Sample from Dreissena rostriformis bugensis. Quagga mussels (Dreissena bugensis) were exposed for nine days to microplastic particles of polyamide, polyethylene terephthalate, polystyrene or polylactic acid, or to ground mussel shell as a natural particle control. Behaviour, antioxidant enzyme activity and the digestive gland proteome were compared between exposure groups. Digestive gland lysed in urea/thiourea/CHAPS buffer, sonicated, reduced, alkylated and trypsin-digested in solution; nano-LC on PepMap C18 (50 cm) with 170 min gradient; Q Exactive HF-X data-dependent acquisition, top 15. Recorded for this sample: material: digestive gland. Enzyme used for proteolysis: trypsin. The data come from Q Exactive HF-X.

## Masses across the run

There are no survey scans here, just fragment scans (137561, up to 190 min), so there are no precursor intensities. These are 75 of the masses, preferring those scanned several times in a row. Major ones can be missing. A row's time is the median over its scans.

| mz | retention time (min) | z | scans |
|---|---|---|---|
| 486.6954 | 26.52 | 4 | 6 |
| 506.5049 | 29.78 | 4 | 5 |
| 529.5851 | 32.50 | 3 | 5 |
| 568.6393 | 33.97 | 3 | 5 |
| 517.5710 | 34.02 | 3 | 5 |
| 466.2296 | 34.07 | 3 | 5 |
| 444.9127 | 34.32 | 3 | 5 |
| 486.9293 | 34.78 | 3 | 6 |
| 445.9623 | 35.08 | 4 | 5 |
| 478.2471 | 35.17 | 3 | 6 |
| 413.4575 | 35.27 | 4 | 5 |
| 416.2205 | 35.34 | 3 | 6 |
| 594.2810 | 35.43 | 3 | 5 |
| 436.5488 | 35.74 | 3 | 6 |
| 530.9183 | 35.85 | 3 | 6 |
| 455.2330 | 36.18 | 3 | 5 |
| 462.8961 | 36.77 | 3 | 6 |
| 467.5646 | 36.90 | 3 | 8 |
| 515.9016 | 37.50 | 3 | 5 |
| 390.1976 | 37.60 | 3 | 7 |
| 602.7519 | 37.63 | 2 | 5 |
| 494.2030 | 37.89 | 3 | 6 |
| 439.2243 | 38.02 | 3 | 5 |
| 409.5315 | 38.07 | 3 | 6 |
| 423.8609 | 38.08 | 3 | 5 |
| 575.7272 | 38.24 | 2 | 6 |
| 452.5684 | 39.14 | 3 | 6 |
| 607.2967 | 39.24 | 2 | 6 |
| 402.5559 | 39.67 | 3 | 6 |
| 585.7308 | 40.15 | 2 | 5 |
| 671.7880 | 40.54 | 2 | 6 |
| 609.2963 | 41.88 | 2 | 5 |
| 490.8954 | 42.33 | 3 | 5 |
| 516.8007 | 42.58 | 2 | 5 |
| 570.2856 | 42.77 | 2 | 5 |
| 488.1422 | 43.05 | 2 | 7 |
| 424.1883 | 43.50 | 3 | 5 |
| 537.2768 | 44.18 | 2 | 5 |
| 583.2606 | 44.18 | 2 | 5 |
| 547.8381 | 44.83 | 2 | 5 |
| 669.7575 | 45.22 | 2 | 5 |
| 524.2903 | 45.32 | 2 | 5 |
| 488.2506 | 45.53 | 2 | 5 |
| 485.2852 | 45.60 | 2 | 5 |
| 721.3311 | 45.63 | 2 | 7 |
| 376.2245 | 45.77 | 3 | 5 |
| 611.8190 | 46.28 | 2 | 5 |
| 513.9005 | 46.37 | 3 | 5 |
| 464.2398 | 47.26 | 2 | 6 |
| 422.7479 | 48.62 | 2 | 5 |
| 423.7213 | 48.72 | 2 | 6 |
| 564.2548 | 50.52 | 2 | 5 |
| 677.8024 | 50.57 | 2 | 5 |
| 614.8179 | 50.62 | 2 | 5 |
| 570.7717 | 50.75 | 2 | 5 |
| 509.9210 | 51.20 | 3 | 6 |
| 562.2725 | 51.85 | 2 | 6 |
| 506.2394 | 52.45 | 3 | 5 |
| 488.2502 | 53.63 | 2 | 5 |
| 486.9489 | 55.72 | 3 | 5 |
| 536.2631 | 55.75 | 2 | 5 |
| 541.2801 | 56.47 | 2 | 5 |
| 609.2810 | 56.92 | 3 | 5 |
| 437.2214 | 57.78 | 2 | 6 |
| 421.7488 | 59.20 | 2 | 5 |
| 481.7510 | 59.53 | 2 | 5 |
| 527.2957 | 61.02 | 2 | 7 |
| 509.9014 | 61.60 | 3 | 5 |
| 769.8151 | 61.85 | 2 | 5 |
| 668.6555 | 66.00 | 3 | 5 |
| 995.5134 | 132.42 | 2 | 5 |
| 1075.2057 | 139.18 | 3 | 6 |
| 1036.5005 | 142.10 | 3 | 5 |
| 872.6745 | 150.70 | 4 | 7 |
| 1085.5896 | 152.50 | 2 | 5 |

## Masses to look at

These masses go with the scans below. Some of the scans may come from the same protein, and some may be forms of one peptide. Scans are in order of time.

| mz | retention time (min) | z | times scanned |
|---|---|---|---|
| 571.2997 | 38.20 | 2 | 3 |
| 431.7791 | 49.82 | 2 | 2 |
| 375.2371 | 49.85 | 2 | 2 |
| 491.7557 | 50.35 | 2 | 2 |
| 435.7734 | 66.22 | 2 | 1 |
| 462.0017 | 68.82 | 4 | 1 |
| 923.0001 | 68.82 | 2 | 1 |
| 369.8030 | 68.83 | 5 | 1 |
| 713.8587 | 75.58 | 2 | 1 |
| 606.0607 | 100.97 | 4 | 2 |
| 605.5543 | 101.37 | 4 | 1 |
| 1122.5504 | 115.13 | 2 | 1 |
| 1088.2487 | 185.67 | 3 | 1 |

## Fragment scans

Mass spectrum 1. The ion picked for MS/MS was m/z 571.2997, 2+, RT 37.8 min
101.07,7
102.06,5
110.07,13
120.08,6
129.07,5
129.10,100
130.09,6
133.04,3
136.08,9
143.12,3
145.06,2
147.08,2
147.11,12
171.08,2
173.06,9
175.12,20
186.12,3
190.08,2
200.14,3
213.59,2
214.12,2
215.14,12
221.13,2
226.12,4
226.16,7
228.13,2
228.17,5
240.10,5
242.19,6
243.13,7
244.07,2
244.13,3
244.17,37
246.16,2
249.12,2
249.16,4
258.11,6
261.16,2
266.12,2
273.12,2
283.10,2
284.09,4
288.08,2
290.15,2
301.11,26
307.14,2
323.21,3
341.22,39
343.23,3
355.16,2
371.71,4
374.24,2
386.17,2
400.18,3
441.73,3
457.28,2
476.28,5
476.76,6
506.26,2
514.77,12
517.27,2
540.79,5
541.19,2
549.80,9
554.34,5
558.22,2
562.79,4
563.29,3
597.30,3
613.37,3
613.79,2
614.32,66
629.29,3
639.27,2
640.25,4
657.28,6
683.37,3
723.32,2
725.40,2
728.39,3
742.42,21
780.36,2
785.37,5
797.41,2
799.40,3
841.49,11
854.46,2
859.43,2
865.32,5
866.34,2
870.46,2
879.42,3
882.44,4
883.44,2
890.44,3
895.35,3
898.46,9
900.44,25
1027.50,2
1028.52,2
Annotated peaks:
mz,ion
175.12,y1
290.15,y2
517.27,y4
614.32,y5
742.42,y6
371.71,y6^2+
841.49,y7
173.06,b1
301.11,b2
400.18,b3
597.30,y5-NH3
725.40,y6-NH3
476.76,y8-NH3^2+
283.10,b2-H2O
284.09,b2-NH3
145.06,a1
273.12,a2
562.79,precursor-NH3^2+
101.07,immonium Q
102.06,immonium E
Peptide candidates:
1) [+43.0058]-EQVKPQVDR [85%]

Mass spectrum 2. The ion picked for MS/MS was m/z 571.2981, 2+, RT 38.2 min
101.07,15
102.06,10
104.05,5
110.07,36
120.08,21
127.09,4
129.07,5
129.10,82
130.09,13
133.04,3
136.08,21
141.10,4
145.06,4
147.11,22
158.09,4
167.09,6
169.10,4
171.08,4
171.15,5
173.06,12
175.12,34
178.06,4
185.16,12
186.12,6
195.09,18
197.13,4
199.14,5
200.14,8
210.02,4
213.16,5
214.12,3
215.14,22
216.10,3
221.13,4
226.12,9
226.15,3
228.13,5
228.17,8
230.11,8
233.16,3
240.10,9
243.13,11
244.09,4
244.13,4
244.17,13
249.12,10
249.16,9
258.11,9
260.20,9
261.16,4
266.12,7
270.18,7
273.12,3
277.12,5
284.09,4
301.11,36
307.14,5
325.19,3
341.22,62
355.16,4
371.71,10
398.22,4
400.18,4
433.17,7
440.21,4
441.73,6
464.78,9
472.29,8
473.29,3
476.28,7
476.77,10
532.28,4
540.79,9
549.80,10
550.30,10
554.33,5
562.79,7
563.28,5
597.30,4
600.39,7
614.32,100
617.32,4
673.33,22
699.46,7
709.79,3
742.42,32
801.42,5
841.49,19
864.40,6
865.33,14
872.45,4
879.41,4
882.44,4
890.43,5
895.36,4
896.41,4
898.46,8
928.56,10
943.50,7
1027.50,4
The same precursor as scan 1 and at about the same time. Shared peaks include scan 1's b1, b2, b3, y1, y5, y6, y6^2+ and y7.
Annotated peaks:
mz,ion
175.12,y1
614.32,y5
742.42,y6
371.71,y6^2+
841.49,y7
173.06,b1
301.11,b2
400.18,b3
158.09,y1-NH3
597.30,y5-NH3
476.77,y8-NH3^2+
284.09,b2-NH3
145.06,a1
273.12,a2
562.79,precursor-NH3^2+
325.19,internal PQV
440.21,internal PQVD
101.07,immonium Q
102.06,immonium E
Peptide candidates:
1) [+43.0058]-EQVKPQVDR [90%]

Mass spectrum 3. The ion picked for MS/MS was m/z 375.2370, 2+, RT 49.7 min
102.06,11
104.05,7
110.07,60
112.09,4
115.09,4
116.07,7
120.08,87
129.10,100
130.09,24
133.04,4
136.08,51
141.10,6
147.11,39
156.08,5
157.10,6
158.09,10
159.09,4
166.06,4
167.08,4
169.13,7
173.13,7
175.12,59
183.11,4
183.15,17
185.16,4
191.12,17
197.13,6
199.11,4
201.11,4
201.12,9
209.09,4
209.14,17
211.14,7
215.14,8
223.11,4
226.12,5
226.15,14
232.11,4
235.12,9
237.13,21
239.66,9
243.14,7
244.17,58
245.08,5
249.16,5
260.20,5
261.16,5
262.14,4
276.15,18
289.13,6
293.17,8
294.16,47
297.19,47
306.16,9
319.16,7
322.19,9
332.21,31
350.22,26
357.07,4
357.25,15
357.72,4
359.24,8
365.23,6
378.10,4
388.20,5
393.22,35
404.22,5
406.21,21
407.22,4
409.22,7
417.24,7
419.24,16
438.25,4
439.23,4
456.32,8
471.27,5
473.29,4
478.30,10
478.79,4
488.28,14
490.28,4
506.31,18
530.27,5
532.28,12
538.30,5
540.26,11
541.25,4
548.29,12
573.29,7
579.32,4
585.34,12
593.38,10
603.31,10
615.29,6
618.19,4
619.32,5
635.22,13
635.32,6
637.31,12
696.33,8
Annotated peaks:
mz,ion
147.11,y1
244.17,y2
357.25,y3
456.32,y4
593.38,y5
297.19,y5^2+
157.10,b2
294.16,b3
393.22,b4
506.31,b5
130.09,y1-NH3
226.15,y2-H2O
276.15,b3-H2O
129.10,a2
365.23,a4
350.22,internal HVL
110.07,immonium H
Peptide candidates:
1) GVHVLPK [95%]

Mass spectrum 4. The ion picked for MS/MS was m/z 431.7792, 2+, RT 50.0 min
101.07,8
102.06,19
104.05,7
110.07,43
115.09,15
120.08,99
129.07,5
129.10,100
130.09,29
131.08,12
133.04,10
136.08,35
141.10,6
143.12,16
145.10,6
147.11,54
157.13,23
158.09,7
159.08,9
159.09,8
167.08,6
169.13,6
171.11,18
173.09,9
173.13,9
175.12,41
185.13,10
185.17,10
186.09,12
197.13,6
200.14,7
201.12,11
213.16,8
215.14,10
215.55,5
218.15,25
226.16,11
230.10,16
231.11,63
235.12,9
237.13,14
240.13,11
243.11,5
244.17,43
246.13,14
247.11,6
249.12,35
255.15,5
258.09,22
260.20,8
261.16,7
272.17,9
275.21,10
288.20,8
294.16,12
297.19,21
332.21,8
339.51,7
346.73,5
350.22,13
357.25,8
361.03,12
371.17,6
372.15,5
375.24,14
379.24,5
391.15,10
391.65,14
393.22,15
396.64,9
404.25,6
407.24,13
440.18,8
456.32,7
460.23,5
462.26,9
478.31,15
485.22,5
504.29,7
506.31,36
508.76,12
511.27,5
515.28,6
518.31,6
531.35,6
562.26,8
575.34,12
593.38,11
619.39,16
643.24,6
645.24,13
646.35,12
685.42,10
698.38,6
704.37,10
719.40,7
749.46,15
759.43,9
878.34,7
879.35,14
Against scan 3, the neutral mass is about 113.08 Da heavier. Shared peaks include scan 3's y1, y2, y3, y4, y5 and y5^2+. Shifted by that mass: scan 3's b3 to 407.24 (b4 here), b4 to 506.31 (b5 here), b5 to 619.39 (b6 here).
Annotated peaks:
mz,ion
147.11,y1
244.17,y2
357.25,y3
456.32,y4
593.38,y5
297.19,y5^2+
346.73,y6^2+
375.24,y7^2+
171.11,b2
407.24,b4
506.31,b5
619.39,b6
129.10,y1-H2O
130.09,y1-NH3
226.16,y2-H2O
143.12,a2
379.24,a4
478.31,a5
294.16,internal GVH
350.22,internal HVL
393.22,internal GVHV
110.07,immonium H
Peptide candidates:
1) LGVHVLPK [99%]

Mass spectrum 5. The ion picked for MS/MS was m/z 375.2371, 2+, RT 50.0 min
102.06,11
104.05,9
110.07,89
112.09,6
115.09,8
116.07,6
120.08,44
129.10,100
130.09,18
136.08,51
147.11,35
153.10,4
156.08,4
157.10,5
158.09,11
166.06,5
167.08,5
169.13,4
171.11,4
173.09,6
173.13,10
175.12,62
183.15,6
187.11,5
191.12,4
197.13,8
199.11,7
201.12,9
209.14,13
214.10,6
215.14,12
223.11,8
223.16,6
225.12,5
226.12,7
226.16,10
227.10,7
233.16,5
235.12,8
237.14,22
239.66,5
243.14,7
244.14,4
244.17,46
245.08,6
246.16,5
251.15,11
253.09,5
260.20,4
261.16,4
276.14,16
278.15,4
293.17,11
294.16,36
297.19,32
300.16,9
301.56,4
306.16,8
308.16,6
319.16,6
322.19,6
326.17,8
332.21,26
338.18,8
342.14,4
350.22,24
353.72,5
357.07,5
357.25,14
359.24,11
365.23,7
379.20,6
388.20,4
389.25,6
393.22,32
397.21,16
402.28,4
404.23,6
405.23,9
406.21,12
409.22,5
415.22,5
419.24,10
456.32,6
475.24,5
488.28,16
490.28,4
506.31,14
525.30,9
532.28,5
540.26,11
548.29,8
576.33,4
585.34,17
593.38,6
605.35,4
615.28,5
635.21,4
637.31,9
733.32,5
The same precursor as scan 3 and at about the same time. Recurring here: scan 3's b4, b5, y1, y2, y3, y4, y5 and y5^2+.
Annotated peaks:
mz,ion
147.11,y1
244.17,y2
357.25,y3
456.32,y4
593.38,y5
297.19,y5^2+
157.10,b2
294.16,b3
393.22,b4
506.31,b5
130.09,y1-NH3
226.16,y2-H2O
276.14,b3-H2O
129.10,a2
365.23,a4
350.22,internal HVL
110.07,immonium H
Peptide candidates:
1) GVHVLPK [95%]

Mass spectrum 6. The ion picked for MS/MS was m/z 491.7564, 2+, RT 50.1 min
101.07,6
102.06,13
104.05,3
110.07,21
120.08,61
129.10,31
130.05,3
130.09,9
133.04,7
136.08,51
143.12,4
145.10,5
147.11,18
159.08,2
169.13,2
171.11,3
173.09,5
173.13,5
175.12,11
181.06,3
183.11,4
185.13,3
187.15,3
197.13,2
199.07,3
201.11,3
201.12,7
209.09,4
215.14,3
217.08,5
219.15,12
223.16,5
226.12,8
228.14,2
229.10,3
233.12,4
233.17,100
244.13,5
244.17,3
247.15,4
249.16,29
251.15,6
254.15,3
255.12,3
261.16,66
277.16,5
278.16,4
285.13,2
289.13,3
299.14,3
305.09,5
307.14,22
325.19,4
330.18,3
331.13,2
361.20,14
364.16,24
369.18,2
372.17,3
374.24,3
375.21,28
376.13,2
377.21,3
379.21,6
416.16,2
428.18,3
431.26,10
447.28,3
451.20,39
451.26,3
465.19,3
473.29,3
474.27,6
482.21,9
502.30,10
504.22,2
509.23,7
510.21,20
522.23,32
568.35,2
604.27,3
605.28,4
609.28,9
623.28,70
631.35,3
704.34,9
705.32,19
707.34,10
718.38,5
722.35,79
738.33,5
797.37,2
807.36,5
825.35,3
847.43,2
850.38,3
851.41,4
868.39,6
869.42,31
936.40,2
Annotated peaks:
mz,ion
147.11,y1
307.14,y2
364.16,y3
451.20,y4
522.23,y5
623.28,y6
722.35,y7
869.42,y8
261.16,b2
129.10,y1-H2O
130.09,y1-NH3
289.13,y2-H2O
504.22,y5-H2O
704.34,y7-H2O
705.32,y7-NH3
851.41,y8-H2O
233.17,a2
145.10,internal TA-CO
159.08,internal AS
173.09,internal TA
173.13,internal VT-CO
183.11,internal VT-H2O
201.12,internal VT
219.15,internal FV-CO
247.15,internal FV
305.09,internal SGC[+57.0215]
376.13,internal ASGC[+57.0215]
120.08,immonium F
133.04,immonium C(cam)
Peptide candidates:
1) IFVTASGC[+57.0215]K [99%]

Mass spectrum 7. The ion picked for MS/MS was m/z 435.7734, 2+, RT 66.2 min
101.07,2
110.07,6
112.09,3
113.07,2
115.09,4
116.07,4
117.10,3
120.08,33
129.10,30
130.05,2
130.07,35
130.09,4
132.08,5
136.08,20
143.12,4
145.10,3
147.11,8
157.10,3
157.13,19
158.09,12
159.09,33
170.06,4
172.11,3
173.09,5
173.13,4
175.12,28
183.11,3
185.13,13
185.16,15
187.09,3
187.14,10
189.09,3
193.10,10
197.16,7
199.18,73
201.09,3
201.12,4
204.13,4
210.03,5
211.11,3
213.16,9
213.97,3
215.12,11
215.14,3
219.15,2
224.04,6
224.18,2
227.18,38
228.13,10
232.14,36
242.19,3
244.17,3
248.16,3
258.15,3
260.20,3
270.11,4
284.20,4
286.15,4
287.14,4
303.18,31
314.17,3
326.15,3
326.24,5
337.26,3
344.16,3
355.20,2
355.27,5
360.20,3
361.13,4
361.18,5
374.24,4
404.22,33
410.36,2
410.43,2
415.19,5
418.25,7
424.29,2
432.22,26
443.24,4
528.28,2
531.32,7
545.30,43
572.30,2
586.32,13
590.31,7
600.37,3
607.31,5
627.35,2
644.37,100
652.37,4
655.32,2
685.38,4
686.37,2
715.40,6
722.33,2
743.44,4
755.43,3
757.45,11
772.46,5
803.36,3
Annotated peaks:
mz,ion
175.12,y1
232.14,y2
361.18,y3
432.22,y4
545.30,y5
644.37,y6
757.45,y7
227.18,b2
326.24,b3
158.09,y1-NH3
215.12,y2-NH3
344.16,y3-NH3
415.19,y4-NH3
528.28,y5-NH3
627.35,y6-NH3
199.18,a2
157.13,internal LA-CO
173.09,internal AE-CO
185.13,internal LA
185.16,internal IV-CO
201.09,internal AE
213.16,internal IV
284.20,internal VLA
314.17,internal LAE
112.09,immonium R-NH3
Peptide candidates:
1) IIVLAEGR [99%]

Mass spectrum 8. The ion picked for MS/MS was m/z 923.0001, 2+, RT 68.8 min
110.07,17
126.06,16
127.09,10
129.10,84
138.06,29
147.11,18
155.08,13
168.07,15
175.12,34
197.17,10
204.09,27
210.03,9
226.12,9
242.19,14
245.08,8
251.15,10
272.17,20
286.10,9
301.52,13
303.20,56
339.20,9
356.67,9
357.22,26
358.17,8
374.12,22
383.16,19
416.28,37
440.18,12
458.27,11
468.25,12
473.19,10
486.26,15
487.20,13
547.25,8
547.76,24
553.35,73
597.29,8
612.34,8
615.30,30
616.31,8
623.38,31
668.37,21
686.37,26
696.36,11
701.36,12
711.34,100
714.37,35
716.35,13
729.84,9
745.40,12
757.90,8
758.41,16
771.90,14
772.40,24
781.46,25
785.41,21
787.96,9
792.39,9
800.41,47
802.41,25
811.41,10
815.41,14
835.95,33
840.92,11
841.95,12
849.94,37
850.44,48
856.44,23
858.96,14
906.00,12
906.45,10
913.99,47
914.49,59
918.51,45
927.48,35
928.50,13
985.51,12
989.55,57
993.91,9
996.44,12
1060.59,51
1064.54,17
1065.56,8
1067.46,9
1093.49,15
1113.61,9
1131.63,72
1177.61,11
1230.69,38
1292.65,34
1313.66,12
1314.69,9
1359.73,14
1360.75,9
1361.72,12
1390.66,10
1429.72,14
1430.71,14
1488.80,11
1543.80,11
Annotated peaks:
mz,ion
147.11,y1
303.20,y3
416.28,y4
553.35,y5
668.37,y6
781.46,y7
918.51,y8
989.55,y9
1060.59,y10
1131.63,y11
1230.69,y12
1359.73,y13
1488.80,y14
802.41,y15^2+
858.96,y16^2+
242.19,b2
357.22,b3
486.26,b4
615.30,b5
714.37,b6
785.41,b7
856.44,b8
927.48,b9
1064.54,b10
1177.61,b11
1292.65,b12
1429.72,b13
771.90,b14^2+
800.41,b15^2+
849.94,b16^2+
129.10,y1-H2O
1113.61,y11-H2O
850.44,y16-NH3^2+
339.20,b3-H2O
468.25,b4-H2O
597.29,b5-H2O
696.36,b6-H2O
686.37,a6
913.99,precursor-H2O^2+
914.49,precursor-NH3^2+
245.08,internal DE
251.15,internal HL
374.12,internal DEE
473.19,internal DEEV
487.20,internal LDEE
110.07,immonium H
772.40,b14^2+ M+1
1430.71,b13 M+1
Peptide candidates:
1) KLDEEVAAAHLDHLGVK [99%]

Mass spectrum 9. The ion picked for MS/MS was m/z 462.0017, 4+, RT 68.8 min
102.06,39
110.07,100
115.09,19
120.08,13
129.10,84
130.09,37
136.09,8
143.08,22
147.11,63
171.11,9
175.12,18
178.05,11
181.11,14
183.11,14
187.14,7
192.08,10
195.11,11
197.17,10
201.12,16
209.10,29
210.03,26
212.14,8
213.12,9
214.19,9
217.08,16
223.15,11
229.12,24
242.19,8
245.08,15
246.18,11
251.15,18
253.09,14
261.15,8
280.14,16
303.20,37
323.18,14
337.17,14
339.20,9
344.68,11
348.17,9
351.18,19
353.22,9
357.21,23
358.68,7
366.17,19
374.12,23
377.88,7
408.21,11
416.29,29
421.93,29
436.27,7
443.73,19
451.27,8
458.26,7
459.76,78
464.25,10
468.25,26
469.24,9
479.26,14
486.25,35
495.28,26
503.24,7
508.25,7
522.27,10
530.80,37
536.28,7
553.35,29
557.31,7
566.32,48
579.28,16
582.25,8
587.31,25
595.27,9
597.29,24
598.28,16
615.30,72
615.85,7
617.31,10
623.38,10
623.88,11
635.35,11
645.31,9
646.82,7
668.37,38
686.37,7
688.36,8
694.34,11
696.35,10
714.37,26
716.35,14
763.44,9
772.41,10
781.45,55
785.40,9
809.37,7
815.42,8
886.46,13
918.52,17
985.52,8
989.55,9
The same neutral mass as scan 8, in a different charge state and at about the same time. The peaks in common include scan 8's y1, y3, y4, y5, y6, y7, y8 and y9.
Annotated peaks:
mz,ion
147.11,y1
246.18,y2
303.20,y3
416.29,y4
553.35,y5
668.37,y6
781.45,y7
261.15,y7^3+
918.52,y8
459.76,y8^2+
989.55,y9
495.28,y9^2+
530.80,y10^2+
566.32,y11^2+
377.88,y11^3+
615.85,y12^2+
242.19,b2
357.21,b3
486.25,b4
615.30,b5
714.37,b6
785.40,b7
646.82,b12^2+
129.10,y1-H2O
130.09,y1-NH3
763.44,y7-H2O
557.31,y11-H2O^2+
339.20,b3-H2O
468.25,b4-H2O
597.29,b5-H2O
598.28,b5-NH3
696.35,b6-H2O
214.19,a2
458.26,a4
587.31,a5
686.37,a6
115.09,internal AA-CO
143.08,internal AA
171.11,internal VA
181.11,internal AH-CO
201.12,internal LD-CO
209.10,internal AH
217.08,internal DE-CO
223.15,internal HL-CO
229.12,internal LD
245.08,internal DE
251.15,internal HL
253.09,internal DH
280.14,internal AAH
351.18,internal AAAH
366.17,internal HLD
374.12,internal DEE
479.26,internal LDHL
503.24,internal HLDH
102.06,immonium E
110.07,immonium H
Peptide candidates:
1) KLDEEVAAAHLDHLGVK [99%]

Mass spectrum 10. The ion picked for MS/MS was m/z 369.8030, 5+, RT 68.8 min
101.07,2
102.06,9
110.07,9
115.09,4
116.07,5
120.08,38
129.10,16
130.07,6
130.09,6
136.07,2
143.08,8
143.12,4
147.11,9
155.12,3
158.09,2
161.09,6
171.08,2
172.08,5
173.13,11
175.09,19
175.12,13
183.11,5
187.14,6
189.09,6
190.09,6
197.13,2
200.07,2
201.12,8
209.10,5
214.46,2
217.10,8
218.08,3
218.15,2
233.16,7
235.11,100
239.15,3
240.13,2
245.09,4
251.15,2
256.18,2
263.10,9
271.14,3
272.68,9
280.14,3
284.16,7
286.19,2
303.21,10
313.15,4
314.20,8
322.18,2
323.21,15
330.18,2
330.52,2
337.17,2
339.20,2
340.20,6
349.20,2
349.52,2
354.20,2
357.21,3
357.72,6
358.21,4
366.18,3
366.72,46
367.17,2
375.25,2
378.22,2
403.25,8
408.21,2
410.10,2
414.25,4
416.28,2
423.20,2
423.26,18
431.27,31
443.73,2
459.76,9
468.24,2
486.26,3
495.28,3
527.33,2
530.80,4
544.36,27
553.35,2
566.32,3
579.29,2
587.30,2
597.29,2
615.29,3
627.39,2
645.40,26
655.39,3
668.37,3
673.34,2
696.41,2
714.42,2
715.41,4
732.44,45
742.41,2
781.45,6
The same neutral mass as scan 9, in a different charge state and at about the same time. Shared peaks include scan 9's y4, y5, y6, y7, y8^2+, y9^2+, y10^2+ and y11^2+.
Annotated peaks:
mz,ion
147.11,y1
416.28,y4
553.35,y5
668.37,y6
781.45,y7
459.76,y8^2+
495.28,y9^2+
330.52,y9^3+
530.80,y10^2+
354.20,y10^3+
566.32,y11^2+
357.21,b3
486.26,b4
615.29,b5
129.10,y1-H2O
130.09,y1-NH3
339.20,b3-H2O
468.24,b4-H2O
597.29,b5-H2O
587.30,a5
102.06,immonium E
110.07,immonium H
Peptide candidates:
1) KLDEEVAAAHLDHLGVK [90%]

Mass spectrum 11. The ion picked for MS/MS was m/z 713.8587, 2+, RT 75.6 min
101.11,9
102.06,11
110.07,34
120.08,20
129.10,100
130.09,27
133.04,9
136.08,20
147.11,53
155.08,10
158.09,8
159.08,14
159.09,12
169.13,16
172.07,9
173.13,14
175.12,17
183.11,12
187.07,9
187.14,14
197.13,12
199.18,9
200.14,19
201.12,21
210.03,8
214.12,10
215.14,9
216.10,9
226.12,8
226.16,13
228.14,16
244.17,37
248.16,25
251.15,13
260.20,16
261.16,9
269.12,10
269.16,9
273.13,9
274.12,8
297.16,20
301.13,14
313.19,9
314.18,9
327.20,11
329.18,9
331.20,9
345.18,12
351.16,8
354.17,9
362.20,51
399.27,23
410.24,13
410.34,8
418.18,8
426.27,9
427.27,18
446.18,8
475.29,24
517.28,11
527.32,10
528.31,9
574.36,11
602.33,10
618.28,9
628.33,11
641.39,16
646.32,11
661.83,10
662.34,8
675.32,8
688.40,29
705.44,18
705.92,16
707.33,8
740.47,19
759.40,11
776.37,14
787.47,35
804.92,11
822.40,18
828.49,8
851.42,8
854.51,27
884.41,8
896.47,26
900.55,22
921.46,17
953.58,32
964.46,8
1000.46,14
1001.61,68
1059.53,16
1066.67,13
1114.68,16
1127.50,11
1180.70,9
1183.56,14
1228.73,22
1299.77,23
Annotated peaks:
mz,ion
147.11,y1
244.17,y2
331.20,y3
517.28,y4
646.32,y5
759.40,y6
896.47,y7
1059.53,y8
628.33,y10^2+
172.07,b2
269.12,b3
1183.56,b10
129.10,y1-H2O
130.09,y1-NH3
226.16,y2-H2O
313.19,y3-H2O
351.16,b4-NH3
101.11,immonium K
102.06,immonium E
110.07,immonium H
136.08,immonium Y
159.09,immonium W
Peptide candidates:
1) NGPVYHIEWSPK [99%]

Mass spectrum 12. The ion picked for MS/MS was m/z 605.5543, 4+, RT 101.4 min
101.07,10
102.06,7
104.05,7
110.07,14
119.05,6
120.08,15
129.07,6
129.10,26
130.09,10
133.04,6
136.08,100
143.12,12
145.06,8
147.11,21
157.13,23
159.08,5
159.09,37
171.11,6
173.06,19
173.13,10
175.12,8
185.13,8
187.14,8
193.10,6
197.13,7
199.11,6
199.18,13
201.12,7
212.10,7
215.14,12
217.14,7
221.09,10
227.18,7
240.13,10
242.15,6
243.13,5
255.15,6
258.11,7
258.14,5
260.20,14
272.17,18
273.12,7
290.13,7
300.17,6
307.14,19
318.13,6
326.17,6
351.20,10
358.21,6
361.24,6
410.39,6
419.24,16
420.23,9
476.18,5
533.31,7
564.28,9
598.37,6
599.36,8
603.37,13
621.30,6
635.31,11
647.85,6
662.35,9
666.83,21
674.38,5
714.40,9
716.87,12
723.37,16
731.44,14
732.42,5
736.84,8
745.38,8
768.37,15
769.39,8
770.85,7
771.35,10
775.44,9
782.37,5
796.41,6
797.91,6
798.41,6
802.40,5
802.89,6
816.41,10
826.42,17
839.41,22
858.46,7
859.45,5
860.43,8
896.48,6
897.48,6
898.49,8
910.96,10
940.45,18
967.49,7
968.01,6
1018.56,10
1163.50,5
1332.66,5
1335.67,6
Annotated peaks:
mz,ion
175.12,y1
272.17,y2
419.24,y3
768.37,y6
896.48,y7
1335.67,y11
716.87,y12^2+
745.38,y13^2+
802.40,y14^2+
145.06,b2
273.12,b4
816.41,b8
826.42,b16^2+
255.15,y2-NH3
798.41,b8-H2O
242.15,internal AGI
104.05,immonium M
110.07,immonium H
120.08,immonium F
159.09,immonium W
897.48,y7 M+1
Peptide candidates:
1) GSAGIWMINGPPNIDKPHDFPR [99%]

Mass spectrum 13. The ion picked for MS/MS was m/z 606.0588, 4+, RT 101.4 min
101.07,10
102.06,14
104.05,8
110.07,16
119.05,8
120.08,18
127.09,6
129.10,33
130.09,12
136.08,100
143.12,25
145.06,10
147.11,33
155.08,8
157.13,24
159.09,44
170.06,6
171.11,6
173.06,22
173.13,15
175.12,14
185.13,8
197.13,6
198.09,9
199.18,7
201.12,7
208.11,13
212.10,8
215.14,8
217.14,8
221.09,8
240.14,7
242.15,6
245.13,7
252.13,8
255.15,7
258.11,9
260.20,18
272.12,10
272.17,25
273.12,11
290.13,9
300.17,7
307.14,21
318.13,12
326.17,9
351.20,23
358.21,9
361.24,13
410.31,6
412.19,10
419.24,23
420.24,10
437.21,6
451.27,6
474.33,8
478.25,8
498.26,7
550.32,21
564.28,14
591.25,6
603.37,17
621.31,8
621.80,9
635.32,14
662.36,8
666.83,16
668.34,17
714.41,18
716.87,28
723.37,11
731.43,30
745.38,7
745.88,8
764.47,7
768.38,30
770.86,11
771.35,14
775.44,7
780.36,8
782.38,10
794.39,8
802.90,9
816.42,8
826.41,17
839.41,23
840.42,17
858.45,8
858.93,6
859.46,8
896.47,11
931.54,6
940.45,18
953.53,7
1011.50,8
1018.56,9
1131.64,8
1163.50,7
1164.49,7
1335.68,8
Annotated peaks:
mz,ion
175.12,y1
272.17,y2
419.24,y3
768.38,y6
896.47,y7
1011.50,y8
1335.68,y11
668.34,y11^2+
716.87,y12^2+
478.25,y12^3+
745.38,y13^2+
858.93,y15^2+
145.06,b2
273.12,b4
816.42,b8
826.41,b16^2+
255.15,y2-NH3
198.09,b3-H2O
242.15,internal AGI
252.13,internal GPP
104.05,immonium M
110.07,immonium H
120.08,immonium F
159.09,immonium W
745.88,y13^2+ M+1
Peptide candidates:
1) GSAGIWMINGPPNIDKPHDFPR selected as M+2 [90%]
2) GSAGIWMIN[+0.9840]GPPNIDKPHDFPR selected as M+1 [10%]
The extra dalton could be deamidation or an isotope peak.

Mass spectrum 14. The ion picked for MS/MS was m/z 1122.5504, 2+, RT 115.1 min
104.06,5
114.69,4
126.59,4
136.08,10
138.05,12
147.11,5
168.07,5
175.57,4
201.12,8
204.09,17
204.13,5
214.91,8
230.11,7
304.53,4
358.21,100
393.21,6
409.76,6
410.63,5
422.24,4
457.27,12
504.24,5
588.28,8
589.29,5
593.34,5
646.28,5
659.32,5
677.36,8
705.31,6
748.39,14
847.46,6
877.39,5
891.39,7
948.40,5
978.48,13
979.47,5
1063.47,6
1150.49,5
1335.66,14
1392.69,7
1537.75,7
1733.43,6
Annotated peaks:
mz,ion
147.11,y1
204.13,y2
358.21,y4
457.27,y5
677.36,y7
748.39,y8
847.46,y9
201.12,b2
136.08,immonium Y
Peptide candidates:
1) VTGYSLSGAGPPYM[+15.9949]VAGYVPGGK [90%]

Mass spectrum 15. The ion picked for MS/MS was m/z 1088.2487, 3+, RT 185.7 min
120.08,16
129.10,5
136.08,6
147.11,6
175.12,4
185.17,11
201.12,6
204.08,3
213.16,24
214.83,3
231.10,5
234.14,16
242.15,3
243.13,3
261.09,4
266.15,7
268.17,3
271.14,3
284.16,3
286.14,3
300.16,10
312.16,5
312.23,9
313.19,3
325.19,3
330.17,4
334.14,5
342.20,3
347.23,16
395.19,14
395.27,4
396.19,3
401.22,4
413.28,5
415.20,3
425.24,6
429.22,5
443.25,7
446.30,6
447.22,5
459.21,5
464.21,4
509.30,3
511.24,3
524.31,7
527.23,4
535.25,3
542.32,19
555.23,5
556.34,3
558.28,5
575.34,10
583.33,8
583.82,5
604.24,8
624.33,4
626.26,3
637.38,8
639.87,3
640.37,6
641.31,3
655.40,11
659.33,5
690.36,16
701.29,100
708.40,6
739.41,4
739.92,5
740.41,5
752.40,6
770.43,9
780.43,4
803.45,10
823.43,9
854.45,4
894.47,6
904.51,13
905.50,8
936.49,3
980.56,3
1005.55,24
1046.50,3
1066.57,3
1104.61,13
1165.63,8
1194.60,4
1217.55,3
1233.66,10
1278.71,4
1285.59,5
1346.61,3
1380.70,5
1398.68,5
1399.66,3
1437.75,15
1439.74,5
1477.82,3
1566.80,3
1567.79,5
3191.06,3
Annotated peaks:
mz,ion
147.11,y1
234.14,y2
347.23,y3
446.30,y4
575.34,y5
690.36,y6
803.45,y7
904.51,y8
1005.55,y9
1104.61,y10
1233.66,y11
1380.70,y12
1437.75,y13
1566.80,y14
213.16,b2
556.34,b5
129.10,y1-H2O
185.17,a2
271.14,internal QAA
312.16,internal EVT-H2O
313.19,internal ALQ
325.19,internal PIN
330.17,internal EVT
334.14,internal EGF
342.20,internal EVI
459.21,internal TEID
509.30,internal PINAL
120.08,immonium F
1567.79,y14 M+1
Peptide candidates:
1) VIITEIDPINALQAAMEGFEVTTIDEVISK selected as M+3 [80%]
2) VIITEIDPIN[+0.9840]ALQAAMEGFEVTTIDEVISK selected as M+2 [5%]
The extra dalton could be deamidation or an isotope peak.

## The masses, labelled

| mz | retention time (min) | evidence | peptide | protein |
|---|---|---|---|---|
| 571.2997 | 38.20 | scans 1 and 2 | [+43.0058]-EQVKPQVDR | Adenosylhomocysteinase (A0A9D3Y3L3) |
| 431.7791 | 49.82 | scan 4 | LGVHVLPK | Adenosylhomocysteinase (A0A9D3Y3L3) |
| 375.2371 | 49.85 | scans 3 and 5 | GVHVLPK | Adenosylhomocysteinase (A0A9D3Y3L3) |
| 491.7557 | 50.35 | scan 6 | IFVTASGC[+57.0215]K | Adenosylhomocysteinase (A0A9D3Y3L3) |
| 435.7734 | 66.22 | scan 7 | IIVLAEGR | Adenosylhomocysteinase (A0A9D3Y3L3) |
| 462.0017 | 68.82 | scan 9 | KLDEEVAAAHLDHLGVK | Adenosylhomocysteinase (A0A9D3Y3L3) |
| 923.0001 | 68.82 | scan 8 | KLDEEVAAAHLDHLGVK | Adenosylhomocysteinase (A0A9D3Y3L3) |
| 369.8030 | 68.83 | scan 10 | KLDEEVAAAHLDHLGVK | Adenosylhomocysteinase (A0A9D3Y3L3) |
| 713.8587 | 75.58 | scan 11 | NGPVYHIEWSPK | Eukaryotic translation initiation factor 2A (A0A9D4G2I4) |
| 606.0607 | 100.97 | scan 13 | GSAGIWMINGPPNIDKPHDFPR selected as M+2 | Eukaryotic translation initiation factor 2A (A0A9D4G2I4) |
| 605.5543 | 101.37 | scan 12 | GSAGIWMINGPPNIDKPHDFPR | Eukaryotic translation initiation factor 2A (A0A9D4G2I4) |
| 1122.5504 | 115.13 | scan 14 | VTGYSLSGAGPPYM[+15.9949]VAGYVPGGK | Eukaryotic translation initiation factor 2A (A0A9D4G2I4) |
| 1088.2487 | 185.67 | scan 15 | VIITEIDPINALQAAMEGFEVTTIDEVISK selected as M+3 (uncertain) | Adenosylhomocysteinase (A0A9D3Y3L3) |

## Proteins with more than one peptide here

- Scans 1, 2, 3, 4, 5, 6, 7, 8, 9, 10 and 15: 7 peptides of Adenosylhomocysteinase (DPMN_193102, A0A9D3Y3L3, Dreissena polymorpha). These scans cover residues 240-269, 272-280, 320-328, 337-344 and 382-406 of its 433 residues.
- Scans 11, 12, 13 and 14: 3 peptides of Eukaryotic translation initiation factor 2A (DPMN_134708, A0A9D4G2I4, Dreissena polymorpha). These scans cover residues 9-30, 181-203 and 282-293 of its 339 residues.